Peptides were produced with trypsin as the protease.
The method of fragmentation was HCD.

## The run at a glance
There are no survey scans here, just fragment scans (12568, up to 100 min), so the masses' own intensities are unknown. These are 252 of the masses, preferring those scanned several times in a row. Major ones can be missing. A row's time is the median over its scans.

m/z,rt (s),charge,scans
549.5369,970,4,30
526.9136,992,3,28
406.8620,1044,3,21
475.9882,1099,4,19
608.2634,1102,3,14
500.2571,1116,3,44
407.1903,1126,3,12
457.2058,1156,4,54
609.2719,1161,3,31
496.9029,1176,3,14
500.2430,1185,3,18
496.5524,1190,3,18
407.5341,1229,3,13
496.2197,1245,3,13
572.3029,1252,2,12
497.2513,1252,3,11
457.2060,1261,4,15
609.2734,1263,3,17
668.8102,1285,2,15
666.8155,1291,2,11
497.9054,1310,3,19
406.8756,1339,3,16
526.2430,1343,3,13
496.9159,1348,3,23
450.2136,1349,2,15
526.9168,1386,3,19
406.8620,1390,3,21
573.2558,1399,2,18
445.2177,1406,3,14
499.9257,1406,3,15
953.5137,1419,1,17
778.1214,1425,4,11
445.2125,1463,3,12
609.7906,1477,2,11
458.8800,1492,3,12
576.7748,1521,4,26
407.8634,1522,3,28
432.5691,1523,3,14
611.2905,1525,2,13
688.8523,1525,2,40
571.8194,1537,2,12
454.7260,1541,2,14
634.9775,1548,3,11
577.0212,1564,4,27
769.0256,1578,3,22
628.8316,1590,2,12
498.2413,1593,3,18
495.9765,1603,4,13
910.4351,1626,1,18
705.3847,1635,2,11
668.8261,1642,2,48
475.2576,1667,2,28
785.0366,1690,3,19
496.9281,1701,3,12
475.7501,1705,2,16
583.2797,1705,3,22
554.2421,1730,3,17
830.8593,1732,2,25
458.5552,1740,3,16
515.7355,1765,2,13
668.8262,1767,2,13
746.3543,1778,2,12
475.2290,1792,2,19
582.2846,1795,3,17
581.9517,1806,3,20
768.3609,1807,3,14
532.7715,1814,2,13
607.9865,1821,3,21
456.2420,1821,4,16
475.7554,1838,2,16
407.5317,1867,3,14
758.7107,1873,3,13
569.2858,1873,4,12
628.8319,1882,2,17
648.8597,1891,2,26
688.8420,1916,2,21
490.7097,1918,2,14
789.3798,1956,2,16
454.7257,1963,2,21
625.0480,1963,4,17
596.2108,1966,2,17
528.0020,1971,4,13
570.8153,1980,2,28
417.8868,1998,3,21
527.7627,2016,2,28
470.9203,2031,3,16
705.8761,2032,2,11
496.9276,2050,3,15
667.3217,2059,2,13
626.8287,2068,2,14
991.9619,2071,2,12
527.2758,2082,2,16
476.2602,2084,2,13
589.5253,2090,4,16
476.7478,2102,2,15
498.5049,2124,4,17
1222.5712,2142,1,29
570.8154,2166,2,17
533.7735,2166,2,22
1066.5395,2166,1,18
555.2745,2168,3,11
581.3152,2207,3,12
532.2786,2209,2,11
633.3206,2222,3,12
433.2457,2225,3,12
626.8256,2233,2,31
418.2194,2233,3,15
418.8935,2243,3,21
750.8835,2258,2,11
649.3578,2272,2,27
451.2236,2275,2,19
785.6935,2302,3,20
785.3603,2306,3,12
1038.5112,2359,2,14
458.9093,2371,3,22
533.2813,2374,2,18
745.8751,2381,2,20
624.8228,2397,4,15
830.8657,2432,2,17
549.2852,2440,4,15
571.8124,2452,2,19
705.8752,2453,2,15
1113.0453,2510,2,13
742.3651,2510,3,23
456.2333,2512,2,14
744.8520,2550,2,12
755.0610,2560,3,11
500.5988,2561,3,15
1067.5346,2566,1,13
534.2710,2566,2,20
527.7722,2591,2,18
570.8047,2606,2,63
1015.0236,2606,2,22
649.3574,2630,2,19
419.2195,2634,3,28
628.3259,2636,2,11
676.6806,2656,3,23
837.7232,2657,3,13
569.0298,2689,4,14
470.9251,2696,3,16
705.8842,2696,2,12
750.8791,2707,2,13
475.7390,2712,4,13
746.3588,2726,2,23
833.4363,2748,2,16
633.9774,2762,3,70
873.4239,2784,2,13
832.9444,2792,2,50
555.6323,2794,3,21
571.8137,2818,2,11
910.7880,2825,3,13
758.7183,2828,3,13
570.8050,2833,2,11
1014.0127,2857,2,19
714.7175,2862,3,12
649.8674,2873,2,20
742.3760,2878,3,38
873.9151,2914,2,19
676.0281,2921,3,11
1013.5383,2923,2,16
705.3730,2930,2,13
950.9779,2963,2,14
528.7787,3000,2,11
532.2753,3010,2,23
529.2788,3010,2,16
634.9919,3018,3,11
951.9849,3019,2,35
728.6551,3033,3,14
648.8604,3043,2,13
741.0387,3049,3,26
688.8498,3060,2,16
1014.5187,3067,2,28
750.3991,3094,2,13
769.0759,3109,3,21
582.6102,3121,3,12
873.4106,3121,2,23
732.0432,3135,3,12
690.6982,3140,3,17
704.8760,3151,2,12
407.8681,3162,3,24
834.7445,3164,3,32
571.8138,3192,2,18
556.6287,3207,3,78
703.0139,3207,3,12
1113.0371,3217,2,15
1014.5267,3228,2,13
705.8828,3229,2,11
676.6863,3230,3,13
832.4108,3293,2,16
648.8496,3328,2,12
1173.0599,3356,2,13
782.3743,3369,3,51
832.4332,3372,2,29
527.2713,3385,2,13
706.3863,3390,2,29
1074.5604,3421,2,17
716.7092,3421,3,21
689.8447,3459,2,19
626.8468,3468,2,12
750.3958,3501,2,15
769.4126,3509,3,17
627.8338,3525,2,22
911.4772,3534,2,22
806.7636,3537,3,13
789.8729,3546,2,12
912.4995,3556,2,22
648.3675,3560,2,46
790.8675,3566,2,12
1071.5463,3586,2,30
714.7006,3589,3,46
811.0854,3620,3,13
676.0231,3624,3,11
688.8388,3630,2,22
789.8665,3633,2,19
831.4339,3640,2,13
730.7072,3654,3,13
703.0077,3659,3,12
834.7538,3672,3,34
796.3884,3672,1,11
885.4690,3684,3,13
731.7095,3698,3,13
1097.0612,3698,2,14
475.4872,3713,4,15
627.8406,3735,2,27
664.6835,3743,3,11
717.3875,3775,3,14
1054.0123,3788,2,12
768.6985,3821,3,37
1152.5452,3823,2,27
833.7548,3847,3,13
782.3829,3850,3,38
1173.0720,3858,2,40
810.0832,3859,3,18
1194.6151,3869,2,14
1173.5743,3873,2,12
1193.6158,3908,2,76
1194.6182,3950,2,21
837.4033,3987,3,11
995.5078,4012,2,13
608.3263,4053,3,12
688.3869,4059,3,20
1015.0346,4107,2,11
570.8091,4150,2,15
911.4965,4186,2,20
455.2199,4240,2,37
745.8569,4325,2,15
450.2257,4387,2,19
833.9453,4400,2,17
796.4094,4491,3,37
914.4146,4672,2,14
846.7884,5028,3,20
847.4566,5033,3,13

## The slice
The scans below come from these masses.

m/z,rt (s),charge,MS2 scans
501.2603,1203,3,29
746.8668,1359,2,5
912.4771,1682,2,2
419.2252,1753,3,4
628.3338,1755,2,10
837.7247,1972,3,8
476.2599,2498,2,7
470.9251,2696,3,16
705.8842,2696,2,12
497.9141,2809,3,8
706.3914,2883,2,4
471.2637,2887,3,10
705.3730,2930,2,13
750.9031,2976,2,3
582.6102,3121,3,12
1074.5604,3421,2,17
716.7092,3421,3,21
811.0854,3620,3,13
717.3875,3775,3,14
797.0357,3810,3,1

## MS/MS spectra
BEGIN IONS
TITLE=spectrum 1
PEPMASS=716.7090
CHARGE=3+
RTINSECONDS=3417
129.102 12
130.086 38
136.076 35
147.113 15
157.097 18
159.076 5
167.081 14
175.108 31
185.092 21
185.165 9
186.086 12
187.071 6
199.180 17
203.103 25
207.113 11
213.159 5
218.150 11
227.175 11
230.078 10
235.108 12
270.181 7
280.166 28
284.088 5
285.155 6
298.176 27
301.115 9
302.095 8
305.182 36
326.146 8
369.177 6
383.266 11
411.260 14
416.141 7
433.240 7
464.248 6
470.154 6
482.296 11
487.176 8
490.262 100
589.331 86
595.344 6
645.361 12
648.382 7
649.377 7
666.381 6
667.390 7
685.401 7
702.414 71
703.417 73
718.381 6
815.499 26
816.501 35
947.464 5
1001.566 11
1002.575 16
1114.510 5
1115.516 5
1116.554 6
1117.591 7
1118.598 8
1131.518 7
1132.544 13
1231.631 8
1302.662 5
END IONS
Putative peptide: TTPSIIAYANDGEILVGQSAK (prob. 99%)
Peak annotations: 129.102 -> y1-H2O, 130.086 -> y1-NH3, 136.076 -> imm Y, 147.113 -> y1, 157.097 -> VG internal, 159.076 -> SA internal, 175.108 -> a2, 185.092 -> b2-H2O, 185.165 -> LV-CO internal, 186.086 -> AN internal, 187.071 -> GE internal, 199.180 -> II-CO internal, 203.103 -> b2, 207.113 -> AY-CO internal, 213.159 -> LV internal, 218.150 -> y2, 227.175 -> II internal, 230.078 -> ND internal, 235.108 -> AY internal, 270.181 -> LVG internal, 280.166 -> PSI-H2O internal, 285.155 -> VGQ internal, 298.176 -> PSI internal, 301.115 -> AND internal, 305.182 -> y3, 369.177 -> b4-H2O, 383.266 -> ILVG internal, 411.260 -> PSII internal, 416.141 -> NDGE internal, 433.240 -> y4, 482.296 -> PSIIA internal, 490.262 -> y5, 589.331 -> y6, 595.344 -> b6-H2O, 645.361 -> PSIIAY internal, 666.381 -> b7-H2O, 702.414 -> y7, 815.499 -> y8, 1001.566 -> y10

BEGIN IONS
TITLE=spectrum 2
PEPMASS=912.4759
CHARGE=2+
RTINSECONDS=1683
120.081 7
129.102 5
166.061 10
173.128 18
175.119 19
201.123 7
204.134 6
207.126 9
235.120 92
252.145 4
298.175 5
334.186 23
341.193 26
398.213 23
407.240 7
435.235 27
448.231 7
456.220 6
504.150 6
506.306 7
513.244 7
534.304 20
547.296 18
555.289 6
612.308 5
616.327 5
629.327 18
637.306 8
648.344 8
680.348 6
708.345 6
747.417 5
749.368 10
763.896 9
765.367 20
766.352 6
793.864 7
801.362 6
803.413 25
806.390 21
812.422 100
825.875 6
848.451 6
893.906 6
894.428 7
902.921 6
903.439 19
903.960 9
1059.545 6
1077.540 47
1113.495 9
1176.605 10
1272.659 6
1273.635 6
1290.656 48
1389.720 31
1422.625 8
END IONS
Putative peptide: SLPHVNVGTIGH(cam)VDHGK (prob. 45%); or SLPHVNVGTIGHVDH(cam)GK (prob. 20%); or SLPHVNVGTIGHVD(cam)HGK (prob. 10%); or something else (prob. 25%)
Peak annotations (first sequence): 129.102 -> y1-H2O, 173.128 -> a2, 201.123 -> b2, 204.134 -> y2, 207.126 -> PH-CO internal, 235.120 -> PH internal, 298.175 -> b3, 334.186 -> PHV internal, 341.193 -> y3, 407.240 -> a4, 435.235 -> b4, 448.231 -> PHVN internal, 456.220 -> y4, 506.306 -> a5, 534.304 -> b5, 547.296 -> PHVNV internal, 555.289 -> y5, 648.344 -> b6, 747.417 -> b7, 749.368 -> y6, 763.896 -> y14++, 803.413 -> y15-H2O++, 806.390 -> y7, 812.422 -> y15++, 903.960 -> parent-NH3++, 1077.540 -> y10, 1176.605 -> y11, 1273.635 -> y12-NH3, 1290.656 -> y12, 1389.720 -> y13

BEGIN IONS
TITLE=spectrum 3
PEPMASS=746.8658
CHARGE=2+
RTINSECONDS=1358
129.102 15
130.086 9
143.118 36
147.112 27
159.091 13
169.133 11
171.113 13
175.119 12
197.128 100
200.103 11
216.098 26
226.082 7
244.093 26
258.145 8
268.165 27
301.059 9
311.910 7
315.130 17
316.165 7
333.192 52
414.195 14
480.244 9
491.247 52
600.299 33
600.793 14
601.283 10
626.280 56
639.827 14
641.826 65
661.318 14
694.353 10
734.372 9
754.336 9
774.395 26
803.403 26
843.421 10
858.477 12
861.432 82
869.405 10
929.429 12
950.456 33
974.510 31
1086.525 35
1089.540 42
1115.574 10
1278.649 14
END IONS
Putative peptide: no peptide assigned

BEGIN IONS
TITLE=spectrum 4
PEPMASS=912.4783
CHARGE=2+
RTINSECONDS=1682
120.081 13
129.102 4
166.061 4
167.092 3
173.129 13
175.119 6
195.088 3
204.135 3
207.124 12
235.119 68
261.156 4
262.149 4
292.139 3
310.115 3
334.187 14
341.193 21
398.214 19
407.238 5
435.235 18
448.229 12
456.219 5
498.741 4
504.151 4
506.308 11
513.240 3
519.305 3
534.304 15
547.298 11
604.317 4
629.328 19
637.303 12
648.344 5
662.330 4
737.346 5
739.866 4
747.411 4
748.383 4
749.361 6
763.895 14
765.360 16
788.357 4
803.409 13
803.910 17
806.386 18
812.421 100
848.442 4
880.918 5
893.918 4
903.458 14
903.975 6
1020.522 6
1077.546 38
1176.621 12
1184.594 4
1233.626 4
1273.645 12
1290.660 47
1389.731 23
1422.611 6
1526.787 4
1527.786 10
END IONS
Putative peptide: SLPHVNVGTIGH(cam)VDHGK (prob. 30%); or SLPHVNVGTIGHVDH(cam)GK (prob. 25%); or SLPHVNVGTIGHVD(cam)HGK (prob. 10%); or SLPHVNVGTIGHVDHGK(cam) (prob. 5%); or something else (prob. 30%)
Peak annotations (first sequence): 129.102 -> y1-H2O, 167.092 -> HG-CO internal, 173.129 -> a2, 195.088 -> HG internal, 204.135 -> y2, 207.124 -> PH-CO internal, 235.119 -> PH internal, 310.115 -> DHG internal, 334.187 -> PHV internal, 341.193 -> y3, 407.238 -> a4, 435.235 -> b4, 448.229 -> PHVN internal, 456.219 -> y4, 506.308 -> a5, 534.304 -> b5, 547.298 -> PHVNV internal, 604.317 -> PHVNVG internal, 648.344 -> b6, 747.411 -> b7, 749.361 -> y6, 763.895 -> y14++, 803.409 -> y15-H2O++, 803.910 -> y15-NH3++, 806.386 -> y7, 812.421 -> y15++, 903.975 -> parent-NH3++, 1020.522 -> y9, 1077.546 -> y10, 1176.621 -> y11, 1273.645 -> y12-NH3, 1290.660 -> y12, 1389.731 -> y13, 1526.787 -> y14

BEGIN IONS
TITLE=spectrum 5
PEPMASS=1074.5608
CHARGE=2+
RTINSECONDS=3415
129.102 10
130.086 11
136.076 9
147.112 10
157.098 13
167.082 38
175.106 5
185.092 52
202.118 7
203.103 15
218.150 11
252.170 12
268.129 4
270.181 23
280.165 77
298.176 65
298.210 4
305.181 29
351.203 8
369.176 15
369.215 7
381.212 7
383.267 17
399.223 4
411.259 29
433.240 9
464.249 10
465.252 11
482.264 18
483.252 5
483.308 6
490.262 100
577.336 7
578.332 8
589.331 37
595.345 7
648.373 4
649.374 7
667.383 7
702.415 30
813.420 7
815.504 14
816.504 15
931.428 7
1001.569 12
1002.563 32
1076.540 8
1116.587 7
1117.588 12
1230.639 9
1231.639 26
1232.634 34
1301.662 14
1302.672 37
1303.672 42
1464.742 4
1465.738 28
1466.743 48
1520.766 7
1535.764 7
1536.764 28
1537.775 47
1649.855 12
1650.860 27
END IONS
Same neutral mass as scan 1, at another charge and at about the same time. Shared peaks include scan 1's y2, y3, y4, y5, y6, y7, y8 and y10.
Putative peptide: TTPSIIAYANDGEILVGQSAK (prob. 99%)
Peak annotations: 129.102 -> y1-H2O, 130.086 -> y1-NH3, 136.076 -> imm Y, 147.112 -> y1, 175.106 -> a2, 185.092 -> b2-H2O, 203.103 -> b2, 218.150 -> y2, 270.181 -> LVG internal, 280.165 -> PSI-H2O internal, 298.176 -> PSI internal, 298.210 -> IIA internal, 305.181 -> y3, 369.176 -> b4-H2O, 383.267 -> ILVG internal, 399.223 -> TPSI internal, 411.259 -> PSII internal, 433.240 -> y4, 482.264 -> b5-H2O, 490.262 -> y5, 589.331 -> y6, 595.345 -> b6-H2O, 702.415 -> y7, 815.504 -> y8, 816.504 -> y8 isotope, 1001.569 -> y10, 1116.587 -> y11, 1230.639 -> y12, 1301.662 -> y13, 1464.742 -> y14, 1535.764 -> y15

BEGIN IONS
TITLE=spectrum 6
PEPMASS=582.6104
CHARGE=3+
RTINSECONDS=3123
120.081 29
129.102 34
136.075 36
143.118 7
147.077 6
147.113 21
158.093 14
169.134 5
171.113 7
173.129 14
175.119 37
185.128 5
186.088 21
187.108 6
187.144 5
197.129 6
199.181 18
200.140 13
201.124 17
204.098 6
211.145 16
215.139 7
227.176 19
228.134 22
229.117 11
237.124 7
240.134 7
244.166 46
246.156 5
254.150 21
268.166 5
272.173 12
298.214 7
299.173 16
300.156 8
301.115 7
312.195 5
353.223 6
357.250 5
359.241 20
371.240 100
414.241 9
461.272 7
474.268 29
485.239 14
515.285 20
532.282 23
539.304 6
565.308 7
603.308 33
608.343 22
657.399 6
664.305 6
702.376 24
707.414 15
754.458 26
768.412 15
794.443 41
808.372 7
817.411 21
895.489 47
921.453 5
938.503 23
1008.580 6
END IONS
Putative peptide: NADLAVDTEDVEDLAR (prob. 85%); or something else (prob. 15%)
Peak annotations: 158.093 -> a2, 175.119 -> y1, 186.088 -> b2, 246.156 -> y2, 300.156 -> ADL internal, 301.115 -> b3, 359.241 -> y3, 474.268 -> y4, 485.239 -> b5, 603.308 -> y5, 702.376 -> y6, 817.411 -> y7

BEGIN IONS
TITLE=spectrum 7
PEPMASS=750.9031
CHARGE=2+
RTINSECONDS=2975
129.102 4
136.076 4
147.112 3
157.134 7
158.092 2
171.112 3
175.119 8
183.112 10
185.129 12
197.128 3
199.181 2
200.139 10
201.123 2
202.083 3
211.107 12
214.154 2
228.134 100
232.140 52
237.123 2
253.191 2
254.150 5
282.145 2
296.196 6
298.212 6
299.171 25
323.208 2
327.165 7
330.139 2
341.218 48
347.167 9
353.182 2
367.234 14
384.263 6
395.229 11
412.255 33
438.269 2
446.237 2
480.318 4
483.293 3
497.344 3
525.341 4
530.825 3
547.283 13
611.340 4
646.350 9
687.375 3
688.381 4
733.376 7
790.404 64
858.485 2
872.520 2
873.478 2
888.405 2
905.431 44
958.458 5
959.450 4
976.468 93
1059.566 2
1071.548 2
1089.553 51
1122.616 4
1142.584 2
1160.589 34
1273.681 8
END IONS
Putative peptide: LNLAIADGSVTVDGR (prob. 99%)
Peak annotations: 157.134 -> LA-CO internal, 158.092 -> y1-NH3, 175.119 -> y1, 183.112 -> VT-H2O internal, 185.129 -> LA internal, 200.139 -> a2, 201.123 -> VT internal, 211.107 -> b2-NH3, 228.134 -> b2, 232.140 -> y2, 298.212 -> LAI internal, 299.171 -> NLA internal, 323.208 -> b3-H2O, 330.139 -> y3-NH3, 341.218 -> b3, 347.167 -> y3, 384.263 -> a4, 395.229 -> b4-NH3, 412.255 -> b4, 446.237 -> y4, 497.344 -> a5, 525.341 -> b5, 547.283 -> y5, 646.350 -> y6, 733.376 -> y7, 790.404 -> y8, 888.405 -> y9-NH3, 905.431 -> y9, 958.458 -> y10-H2O, 959.450 -> y10-NH3, 976.468 -> y10, 1071.548 -> y11-H2O, 1089.553 -> y11, 1142.584 -> y12-H2O, 1160.589 -> y12, 1273.681 -> y13

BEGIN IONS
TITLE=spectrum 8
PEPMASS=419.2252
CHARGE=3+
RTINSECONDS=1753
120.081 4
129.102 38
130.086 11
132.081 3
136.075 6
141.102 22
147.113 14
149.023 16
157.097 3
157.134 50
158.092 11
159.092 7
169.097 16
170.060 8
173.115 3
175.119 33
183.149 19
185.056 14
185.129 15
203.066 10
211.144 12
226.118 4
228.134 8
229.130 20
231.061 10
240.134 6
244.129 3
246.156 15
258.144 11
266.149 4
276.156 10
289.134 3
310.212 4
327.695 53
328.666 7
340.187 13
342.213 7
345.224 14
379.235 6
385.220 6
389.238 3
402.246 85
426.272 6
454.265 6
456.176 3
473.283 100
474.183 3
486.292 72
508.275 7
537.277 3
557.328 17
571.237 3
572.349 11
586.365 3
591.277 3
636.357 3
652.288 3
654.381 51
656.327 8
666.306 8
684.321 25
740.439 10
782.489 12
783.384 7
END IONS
Putative peptide: DDDKPLVAGVAR (prob. 99%)
Peak annotations: 158.092 -> y1-NH3, 173.115 -> y3++, 175.119 -> y1, 203.066 -> a2, 228.134 -> VAG internal, 229.130 -> y2-NH3, 231.061 -> b2, 246.156 -> y2, 310.212 -> PLV internal, 345.224 -> y3, 385.220 -> y4-NH3, 402.246 -> y4, 454.265 -> DKPL internal, 456.176 -> b4-H2O, 473.283 -> y5, 474.183 -> b4, 571.237 -> b5, 572.349 -> y6, 656.327 -> a6, 666.306 -> b6-H2O, 684.321 -> b6, 782.489 -> y8, 783.384 -> b7

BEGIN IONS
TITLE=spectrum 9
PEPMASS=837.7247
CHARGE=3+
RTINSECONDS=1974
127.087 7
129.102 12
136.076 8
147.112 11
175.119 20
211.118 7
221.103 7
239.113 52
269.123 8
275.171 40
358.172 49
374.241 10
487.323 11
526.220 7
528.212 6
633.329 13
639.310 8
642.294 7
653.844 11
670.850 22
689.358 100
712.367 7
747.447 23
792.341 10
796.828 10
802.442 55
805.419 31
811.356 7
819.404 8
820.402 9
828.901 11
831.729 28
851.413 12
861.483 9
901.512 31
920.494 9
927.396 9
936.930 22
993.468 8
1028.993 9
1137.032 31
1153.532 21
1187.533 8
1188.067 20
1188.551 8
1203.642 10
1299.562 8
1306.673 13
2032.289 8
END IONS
Putative peptide: HTSEALGDYC(cam)AGPNHVLPTSGTAR (prob. 90%)
Peak annotations: 136.076 -> imm Y, 175.119 -> y1, 211.118 -> a2, 221.103 -> b2-H2O, 239.113 -> b2, 269.123 -> GPN internal, 526.220 -> b5, 639.310 -> b6, 653.844 -> y13++, 689.358 -> y7, 796.828 -> b15-H2O++, 802.442 -> y8, 811.356 -> b8, 831.729 -> parent-H2O+++, 901.512 -> y9, 936.930 -> y18++, 993.468 -> y19++, 1028.993 -> y20++, 1137.032 -> y22++, 1306.673 -> y13

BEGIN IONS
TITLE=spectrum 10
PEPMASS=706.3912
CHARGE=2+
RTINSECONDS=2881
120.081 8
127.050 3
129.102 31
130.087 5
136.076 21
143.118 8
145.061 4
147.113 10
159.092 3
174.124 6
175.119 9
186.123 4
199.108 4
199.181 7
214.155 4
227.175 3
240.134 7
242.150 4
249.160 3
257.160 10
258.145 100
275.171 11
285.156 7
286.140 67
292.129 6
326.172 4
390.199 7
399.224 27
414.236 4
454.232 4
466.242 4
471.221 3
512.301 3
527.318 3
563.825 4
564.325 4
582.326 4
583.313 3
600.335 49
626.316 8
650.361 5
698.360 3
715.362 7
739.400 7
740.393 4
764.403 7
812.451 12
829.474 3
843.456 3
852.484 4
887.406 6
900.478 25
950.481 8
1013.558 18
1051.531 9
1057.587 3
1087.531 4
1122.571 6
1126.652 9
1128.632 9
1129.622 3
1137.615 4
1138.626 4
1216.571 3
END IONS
Putative peptide: (cam)-DLLLGKDPIDQK (prob. 35%); or (cam)-DLLLGKDPLDQK (prob. 35%); or D(cam)LLLGKDPIDQK (prob. 5%); or something else (prob. 25%)
Peak annotations (first sequence): 129.102 -> y1-H2O, 130.087 -> y1-NH3, 145.061 -> a1, 147.113 -> y1, 186.123 -> GK internal, 199.181 -> LL-CO internal, 227.175 -> LL internal, 257.160 -> y2-H2O, 258.145 -> a2, 275.171 -> y2, 286.140 -> b2, 326.172 -> DPI internal, 390.199 -> y3, 399.224 -> b3, 414.236 -> LGKD internal, 454.232 -> PIDQ internal, 563.825 -> y10++, 564.325 -> y10++ isotope, 582.326 -> y5-H2O, 583.313 -> y5-NH3, 600.335 -> y5, 715.362 -> y6, 812.451 -> b7, 843.456 -> y7, 900.478 -> y8, 1013.558 -> y9, 1126.652 -> y10, 1137.615 -> b10, 1138.626 -> b10 isotope

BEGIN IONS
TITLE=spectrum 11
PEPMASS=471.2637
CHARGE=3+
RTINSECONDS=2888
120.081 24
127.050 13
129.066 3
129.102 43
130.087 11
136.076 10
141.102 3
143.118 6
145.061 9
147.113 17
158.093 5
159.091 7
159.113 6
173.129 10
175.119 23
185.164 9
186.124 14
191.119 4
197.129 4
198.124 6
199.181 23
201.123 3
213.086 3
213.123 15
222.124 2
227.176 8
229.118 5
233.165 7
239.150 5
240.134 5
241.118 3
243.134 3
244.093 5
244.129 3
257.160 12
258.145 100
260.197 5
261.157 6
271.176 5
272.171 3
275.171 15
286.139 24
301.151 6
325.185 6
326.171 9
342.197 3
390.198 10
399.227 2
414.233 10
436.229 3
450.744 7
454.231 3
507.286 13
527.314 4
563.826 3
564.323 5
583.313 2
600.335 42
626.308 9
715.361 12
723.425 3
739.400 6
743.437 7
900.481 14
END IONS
Putative peptide: (cam)-DLLLGKDPIDQK (prob. 35%); or (cam)-DLLLGKDPLDQK (prob. 35%); or something else (prob. 30%)
Peak annotations (first sequence): 129.102 -> y1-H2O, 130.087 -> y1-NH3, 145.061 -> a1, 147.113 -> y1, 186.124 -> GK internal, 199.181 -> LL-CO internal, 201.123 -> ID-CO internal, 213.086 -> DP internal, 227.176 -> LL internal, 229.118 -> ID internal, 244.093 -> DQ internal, 244.129 -> KD internal, 257.160 -> y2-H2O, 258.145 -> a2, 275.171 -> y2, 286.139 -> b2, 301.151 -> GKD internal, 326.171 -> DPI internal, 390.198 -> y3, 399.227 -> b3, 414.233 -> LGKD internal, 450.744 -> y8++, 454.231 -> PIDQ internal, 507.286 -> y9++, 563.826 -> y10++, 583.313 -> y5-NH3, 600.335 -> y5, 715.361 -> y6, 900.481 -> y8

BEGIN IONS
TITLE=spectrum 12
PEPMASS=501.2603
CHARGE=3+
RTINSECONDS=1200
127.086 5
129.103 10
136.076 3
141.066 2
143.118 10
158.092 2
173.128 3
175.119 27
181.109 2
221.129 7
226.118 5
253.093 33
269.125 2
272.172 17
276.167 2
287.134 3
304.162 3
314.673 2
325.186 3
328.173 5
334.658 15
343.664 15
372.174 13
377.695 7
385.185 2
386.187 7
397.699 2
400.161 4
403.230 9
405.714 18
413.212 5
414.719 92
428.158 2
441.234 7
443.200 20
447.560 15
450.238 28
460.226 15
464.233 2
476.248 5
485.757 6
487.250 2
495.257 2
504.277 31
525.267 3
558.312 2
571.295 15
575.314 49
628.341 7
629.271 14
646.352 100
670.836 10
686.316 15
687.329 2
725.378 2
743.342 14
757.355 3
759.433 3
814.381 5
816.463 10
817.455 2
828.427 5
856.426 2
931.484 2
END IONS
Putative peptide: AEQQRISNATVER (prob. 85%); or something else (prob. 15%)
Peak annotations: 158.092 -> y1-NH3, 175.119 -> y1, 287.134 -> y2-NH3, 304.162 -> y2, 403.230 -> y3, 464.233 -> b8++, 487.250 -> y4-NH3, 495.257 -> parent-H2O+++, 504.277 -> y4, 575.314 -> y5

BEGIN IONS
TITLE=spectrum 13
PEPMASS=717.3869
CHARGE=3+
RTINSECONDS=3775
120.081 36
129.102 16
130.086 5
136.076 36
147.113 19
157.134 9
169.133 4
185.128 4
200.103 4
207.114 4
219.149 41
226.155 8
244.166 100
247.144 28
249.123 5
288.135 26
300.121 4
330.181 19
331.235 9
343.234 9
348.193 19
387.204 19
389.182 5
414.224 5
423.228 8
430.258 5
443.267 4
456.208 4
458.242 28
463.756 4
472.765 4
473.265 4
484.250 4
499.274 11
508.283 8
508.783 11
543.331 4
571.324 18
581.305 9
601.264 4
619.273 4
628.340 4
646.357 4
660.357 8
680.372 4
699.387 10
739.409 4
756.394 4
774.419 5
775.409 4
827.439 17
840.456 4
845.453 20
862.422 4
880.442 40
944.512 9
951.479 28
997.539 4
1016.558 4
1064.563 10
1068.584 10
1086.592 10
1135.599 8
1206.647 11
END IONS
Putative peptide: VFTIGGAQAVAALAYGTESVPK (prob. 99%)
Peak annotations: 120.081 -> imm F, 129.102 -> y1-H2O, 130.086 -> y1-NH3, 136.076 -> imm Y, 147.113 -> y1, 157.134 -> AL-CO internal, 185.128 -> AL internal, 200.103 -> AQ internal, 219.149 -> a2, 226.155 -> y2-H2O, 244.166 -> y2, 247.144 -> b2, 249.123 -> FT internal, 330.181 -> b3-H2O, 343.234 -> y3, 348.193 -> b3, 443.267 -> b4-H2O, 628.340 -> b7-H2O, 646.357 -> b7, 660.357 -> y6, 774.419 -> b8, 827.439 -> b9-H2O, 845.453 -> b9, 880.442 -> y8, 944.512 -> b10, 951.479 -> y9, 997.539 -> b11-H2O, 1064.563 -> y10, 1068.584 -> b12-H2O, 1086.592 -> b12, 1135.599 -> y11, 1206.647 -> y12

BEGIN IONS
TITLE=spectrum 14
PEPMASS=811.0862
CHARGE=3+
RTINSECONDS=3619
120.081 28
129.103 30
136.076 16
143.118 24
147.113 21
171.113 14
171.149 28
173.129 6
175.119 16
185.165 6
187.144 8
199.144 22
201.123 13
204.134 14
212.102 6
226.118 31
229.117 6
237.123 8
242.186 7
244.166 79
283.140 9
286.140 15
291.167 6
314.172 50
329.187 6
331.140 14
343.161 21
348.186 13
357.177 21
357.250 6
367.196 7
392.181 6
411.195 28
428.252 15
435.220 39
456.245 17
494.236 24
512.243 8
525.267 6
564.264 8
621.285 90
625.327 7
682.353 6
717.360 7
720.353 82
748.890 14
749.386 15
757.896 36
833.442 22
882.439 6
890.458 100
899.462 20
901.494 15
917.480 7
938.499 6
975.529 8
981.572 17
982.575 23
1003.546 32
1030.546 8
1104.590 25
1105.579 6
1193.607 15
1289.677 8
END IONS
Putative peptide: AVDGINFSLPQGQTLGIVGESGSGK (prob. 99%)
Peak annotations: 120.081 -> imm F, 129.103 -> y1-H2O, 143.118 -> a2, 147.113 -> y1, 171.113 -> b2, 173.129 -> SL-CO internal, 201.123 -> SL internal, 204.134 -> y2, 226.118 -> PQ internal, 283.140 -> PQG internal, 286.140 -> b3, 291.167 -> y3, 343.161 -> b4, 348.186 -> y4, 428.252 -> a5, 435.220 -> y5, 456.245 -> b5, 512.243 -> PQGQT internal, 564.264 -> y6, 621.285 -> y7, 625.327 -> PQGQTL internal, 717.360 -> b7, 720.353 -> y8, 748.890 -> y16-H2O++, 749.386 -> y16-NH3++, 757.896 -> y16++, 833.442 -> y9, 890.458 -> y10, 899.462 -> b9-H2O, 917.480 -> b9, 1003.546 -> y11, 1104.590 -> y12, 1289.677 -> y14

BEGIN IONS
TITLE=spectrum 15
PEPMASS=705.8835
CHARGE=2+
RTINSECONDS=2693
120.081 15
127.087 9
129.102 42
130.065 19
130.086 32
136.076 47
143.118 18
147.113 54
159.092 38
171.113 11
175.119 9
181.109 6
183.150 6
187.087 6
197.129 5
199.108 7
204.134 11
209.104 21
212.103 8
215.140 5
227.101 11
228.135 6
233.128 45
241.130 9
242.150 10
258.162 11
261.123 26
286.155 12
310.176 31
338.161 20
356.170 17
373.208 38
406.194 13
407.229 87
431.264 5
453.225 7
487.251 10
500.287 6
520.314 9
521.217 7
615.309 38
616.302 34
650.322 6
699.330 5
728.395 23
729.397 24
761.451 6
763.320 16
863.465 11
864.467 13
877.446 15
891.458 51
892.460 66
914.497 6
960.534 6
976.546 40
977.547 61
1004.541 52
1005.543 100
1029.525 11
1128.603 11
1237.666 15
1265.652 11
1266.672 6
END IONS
Putative peptide: TRLEDLYLPYK (prob. 99%)
Peak annotations: 129.102 -> y1-H2O, 130.086 -> y1-NH3, 136.076 -> imm Y, 147.113 -> y1, 241.130 -> b2-NH3, 310.176 -> y2, 407.229 -> y3, 500.287 -> b4, 520.314 -> y4, 615.309 -> b5, 728.395 -> b6, 863.465 -> a7, 891.458 -> b7, 976.546 -> a8, 1004.541 -> b8

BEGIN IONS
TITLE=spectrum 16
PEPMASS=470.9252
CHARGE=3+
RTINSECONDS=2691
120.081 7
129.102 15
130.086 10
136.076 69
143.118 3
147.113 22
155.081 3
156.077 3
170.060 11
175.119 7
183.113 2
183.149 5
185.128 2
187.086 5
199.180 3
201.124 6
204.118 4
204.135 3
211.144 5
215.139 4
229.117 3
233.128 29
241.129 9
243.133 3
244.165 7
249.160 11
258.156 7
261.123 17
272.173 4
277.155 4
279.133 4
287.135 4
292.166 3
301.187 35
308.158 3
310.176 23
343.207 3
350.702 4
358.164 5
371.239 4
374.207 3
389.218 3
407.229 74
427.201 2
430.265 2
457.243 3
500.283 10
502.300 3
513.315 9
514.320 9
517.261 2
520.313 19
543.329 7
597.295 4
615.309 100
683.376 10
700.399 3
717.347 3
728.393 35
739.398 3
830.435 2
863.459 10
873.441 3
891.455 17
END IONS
The same neutral mass as scan 15, in a different charge state and at about the same time. The peaks in common include scan 15's b4, b5, b6, b7, y1, y2, y3 and y4.
Putative peptide: TRLEDLYLPYK (prob. 99%)
Peak annotations: 129.102 -> y1-H2O, 130.086 -> y1-NH3, 136.076 -> imm Y, 147.113 -> y1, 183.149 -> LP-CO internal, 201.124 -> DL-CO internal, 204.118 -> y3++, 211.144 -> LP internal, 215.139 -> LE-CO internal, 229.117 -> DL internal, 233.128 -> PY-CO internal, 241.129 -> b2-NH3, 243.133 -> LE internal, 249.160 -> LY-CO internal, 258.156 -> b2, 261.123 -> PY internal, 277.155 -> LY internal, 292.166 -> y2-H2O, 308.158 -> b5++, 310.176 -> y2, 358.164 -> LED internal, 371.239 -> b3, 374.207 -> YLP internal, 389.218 -> y3-H2O, 407.229 -> y3, 500.283 -> b4, 502.300 -> y4-H2O, 520.313 -> y4, 597.295 -> b5-H2O, 615.309 -> b5, 683.376 -> y5, 700.399 -> a6, 728.393 -> b6, 863.459 -> a7, 873.441 -> b7-H2O, 891.455 -> b7

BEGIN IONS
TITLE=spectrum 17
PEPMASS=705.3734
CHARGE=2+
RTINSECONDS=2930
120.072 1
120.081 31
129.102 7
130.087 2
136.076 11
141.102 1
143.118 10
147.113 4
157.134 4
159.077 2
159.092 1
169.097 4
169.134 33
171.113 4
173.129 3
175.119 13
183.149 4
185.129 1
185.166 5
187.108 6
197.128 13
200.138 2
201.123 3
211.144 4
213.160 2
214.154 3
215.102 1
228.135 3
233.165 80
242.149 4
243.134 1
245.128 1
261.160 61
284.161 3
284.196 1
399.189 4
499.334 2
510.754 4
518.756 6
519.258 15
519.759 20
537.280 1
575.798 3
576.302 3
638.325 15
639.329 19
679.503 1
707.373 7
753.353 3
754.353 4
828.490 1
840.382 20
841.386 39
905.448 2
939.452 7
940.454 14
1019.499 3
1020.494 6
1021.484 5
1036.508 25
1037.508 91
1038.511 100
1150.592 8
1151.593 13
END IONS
Putative peptide: FIIPVSDTQAYR (prob. 99%)
Peak annotations: 120.081 -> imm F, 136.076 -> imm Y, 175.119 -> y1, 233.165 -> a2, 261.160 -> b2, 284.161 -> PVS internal, 399.189 -> PVSD internal, 518.756 -> y9++, 537.280 -> y4, 638.325 -> y5, 753.353 -> y6, 840.382 -> y7, 939.452 -> y8, 1036.508 -> y9

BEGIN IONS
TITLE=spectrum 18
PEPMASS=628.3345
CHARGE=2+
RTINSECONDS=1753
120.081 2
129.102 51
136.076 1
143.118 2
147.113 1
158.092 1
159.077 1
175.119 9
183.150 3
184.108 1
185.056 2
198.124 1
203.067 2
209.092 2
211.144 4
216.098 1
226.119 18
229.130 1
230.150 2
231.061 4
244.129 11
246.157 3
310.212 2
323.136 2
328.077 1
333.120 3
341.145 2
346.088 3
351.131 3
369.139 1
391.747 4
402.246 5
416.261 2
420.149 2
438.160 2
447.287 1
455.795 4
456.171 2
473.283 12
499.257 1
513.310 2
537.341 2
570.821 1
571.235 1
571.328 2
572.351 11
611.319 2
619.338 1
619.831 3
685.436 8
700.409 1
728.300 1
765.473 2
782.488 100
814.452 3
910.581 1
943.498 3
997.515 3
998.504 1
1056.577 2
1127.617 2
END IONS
The same neutral mass as scan 8, in a different charge state and at about the same time. Recurring here: that scan's b2, b5, y1, y2, y4, y5, y6 and y8.
Putative peptide: DDDKPLVAGVAR (prob. 99%)
Peak annotations: 158.092 -> y1-NH3, 175.119 -> y1, 183.150 -> PL-CO internal, 203.067 -> a2, 211.144 -> PL internal, 229.130 -> y2-NH3, 231.061 -> b2, 244.129 -> DK internal, 246.157 -> y2, 310.212 -> PLV internal, 328.077 -> b3-H2O, 346.088 -> b3, 391.747 -> y8++, 402.246 -> y4, 447.287 -> y9-NH3++, 455.795 -> y9++, 456.171 -> b4-H2O, 473.283 -> y5, 513.310 -> y10++, 537.341 -> PLVAGV internal, 570.821 -> y11++, 571.235 -> b5, 571.328 -> y11++ isotope, 572.351 -> y6, 685.436 -> y7, 782.488 -> y8, 910.581 -> y9

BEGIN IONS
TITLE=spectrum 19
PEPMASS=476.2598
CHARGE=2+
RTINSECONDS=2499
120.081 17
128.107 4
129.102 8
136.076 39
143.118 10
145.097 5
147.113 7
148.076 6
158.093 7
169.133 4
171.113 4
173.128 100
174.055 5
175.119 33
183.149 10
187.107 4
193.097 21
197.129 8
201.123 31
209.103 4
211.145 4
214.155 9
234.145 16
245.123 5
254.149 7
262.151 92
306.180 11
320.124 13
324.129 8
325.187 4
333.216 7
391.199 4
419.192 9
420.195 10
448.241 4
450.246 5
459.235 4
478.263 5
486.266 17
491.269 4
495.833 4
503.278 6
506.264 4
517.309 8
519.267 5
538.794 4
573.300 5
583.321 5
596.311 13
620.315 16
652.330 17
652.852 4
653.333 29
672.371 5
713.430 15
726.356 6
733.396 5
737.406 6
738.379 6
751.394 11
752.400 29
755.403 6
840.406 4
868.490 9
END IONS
Putative peptide: SLVGFDVSK (prob. 99%)
Peak annotations: 120.081 -> imm F, 129.102 -> y1-H2O, 147.113 -> y1, 173.128 -> a2, 201.123 -> b2, 234.145 -> y2, 320.124 -> GFD internal, 333.216 -> y3, 419.192 -> VGFD internal, 448.241 -> y4, 652.330 -> y6, 751.394 -> y7

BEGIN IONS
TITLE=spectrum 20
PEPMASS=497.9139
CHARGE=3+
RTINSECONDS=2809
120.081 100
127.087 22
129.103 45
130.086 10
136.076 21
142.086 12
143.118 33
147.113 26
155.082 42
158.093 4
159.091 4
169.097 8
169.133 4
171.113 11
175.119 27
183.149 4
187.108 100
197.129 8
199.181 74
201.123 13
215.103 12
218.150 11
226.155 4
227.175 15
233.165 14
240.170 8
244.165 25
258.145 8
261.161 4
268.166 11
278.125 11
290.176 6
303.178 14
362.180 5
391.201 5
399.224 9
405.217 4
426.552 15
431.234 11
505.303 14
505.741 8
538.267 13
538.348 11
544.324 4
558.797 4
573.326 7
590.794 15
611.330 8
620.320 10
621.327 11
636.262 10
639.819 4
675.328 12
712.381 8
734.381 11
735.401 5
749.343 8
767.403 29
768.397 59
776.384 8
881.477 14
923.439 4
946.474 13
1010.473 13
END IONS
Putative peptide: DVPGISFTHFM(ox)PK (prob. 99%)
Peak annotations: 120.081 -> imm F, 129.103 -> y1-H2O, 130.086 -> y1-NH3, 147.113 -> y1, 187.108 -> a2, 215.103 -> b2, 226.155 -> y2-H2O, 244.165 -> y2, 258.145 -> GIS internal, 268.166 -> PGI internal, 391.201 -> y3, 426.552 -> y11+++, 505.741 -> y8++, 538.267 -> y4, 558.797 -> y10-CH4SO++, 590.794 -> y10++, 611.330 -> y5-CH4SO, 675.328 -> y5, 712.381 -> y6-CH4SO, 776.384 -> y6, 923.439 -> y7, 946.474 -> y8-CH4SO, 1010.473 -> y8

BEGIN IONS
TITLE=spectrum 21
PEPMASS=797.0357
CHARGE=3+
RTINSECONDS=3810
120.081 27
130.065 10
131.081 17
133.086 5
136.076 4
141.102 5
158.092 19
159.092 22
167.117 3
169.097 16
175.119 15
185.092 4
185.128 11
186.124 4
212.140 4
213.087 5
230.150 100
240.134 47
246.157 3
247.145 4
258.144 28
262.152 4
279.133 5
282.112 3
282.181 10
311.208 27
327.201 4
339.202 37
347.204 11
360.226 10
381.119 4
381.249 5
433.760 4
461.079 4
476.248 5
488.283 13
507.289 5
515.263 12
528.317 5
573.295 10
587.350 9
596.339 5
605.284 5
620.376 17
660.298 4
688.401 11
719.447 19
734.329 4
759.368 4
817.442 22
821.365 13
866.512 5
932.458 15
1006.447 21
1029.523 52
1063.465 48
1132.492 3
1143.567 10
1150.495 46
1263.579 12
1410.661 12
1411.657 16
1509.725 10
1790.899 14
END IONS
Putative peptide: VSATDWVEDGWNPDETVELAR (prob. 99%)
Peak annotations: 158.092 -> y1-NH3, 159.092 -> imm W, 169.097 -> b2-H2O, 175.119 -> y1, 185.092 -> PD-CO internal, 185.128 -> LA internal, 213.087 -> PD internal, 230.150 -> a3, 240.134 -> b3-H2O, 246.157 -> y2, 258.144 -> b3, 488.283 -> y4, 515.263 -> y9++, 587.350 -> y5, 660.298 -> b6, 688.401 -> y6, 759.368 -> b7, 817.442 -> y7, 932.458 -> y8, 1029.523 -> y9, 1143.567 -> y10

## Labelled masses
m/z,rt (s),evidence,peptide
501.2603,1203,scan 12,AEQQRISNATVER
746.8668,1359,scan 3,unknown
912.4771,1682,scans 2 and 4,SLPHVNVGTIGH(cam)VDHGK (only a guess)
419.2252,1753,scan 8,DDDKPLVAGVAR
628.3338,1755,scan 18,DDDKPLVAGVAR
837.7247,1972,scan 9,HTSEALGDYC(cam)AGPNHVLPTSGTAR
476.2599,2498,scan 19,SLVGFDVSK
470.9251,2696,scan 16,TRLEDLYLPYK
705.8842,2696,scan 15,TRLEDLYLPYK
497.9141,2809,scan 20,DVPGISFTHFM(ox)PK
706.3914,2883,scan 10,(cam)-DLLLGKDPIDQK (only a guess)
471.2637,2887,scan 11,(cam)-DLLLGKDPIDQK (only a guess)
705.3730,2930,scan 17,FIIPVSDTQAYR
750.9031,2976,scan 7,LNLAIADGSVTVDGR
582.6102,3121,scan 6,NADLAVDTEDVEDLAR
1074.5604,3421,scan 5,TTPSIIAYANDGEILVGQSAK
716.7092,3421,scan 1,TTPSIIAYANDGEILVGQSAK
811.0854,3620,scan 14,AVDGINFSLPQGQTLGIVGESGSGK
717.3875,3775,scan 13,VFTIGGAQAVAALAYGTESVPK
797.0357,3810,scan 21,VSATDWVEDGWNPDETVELAR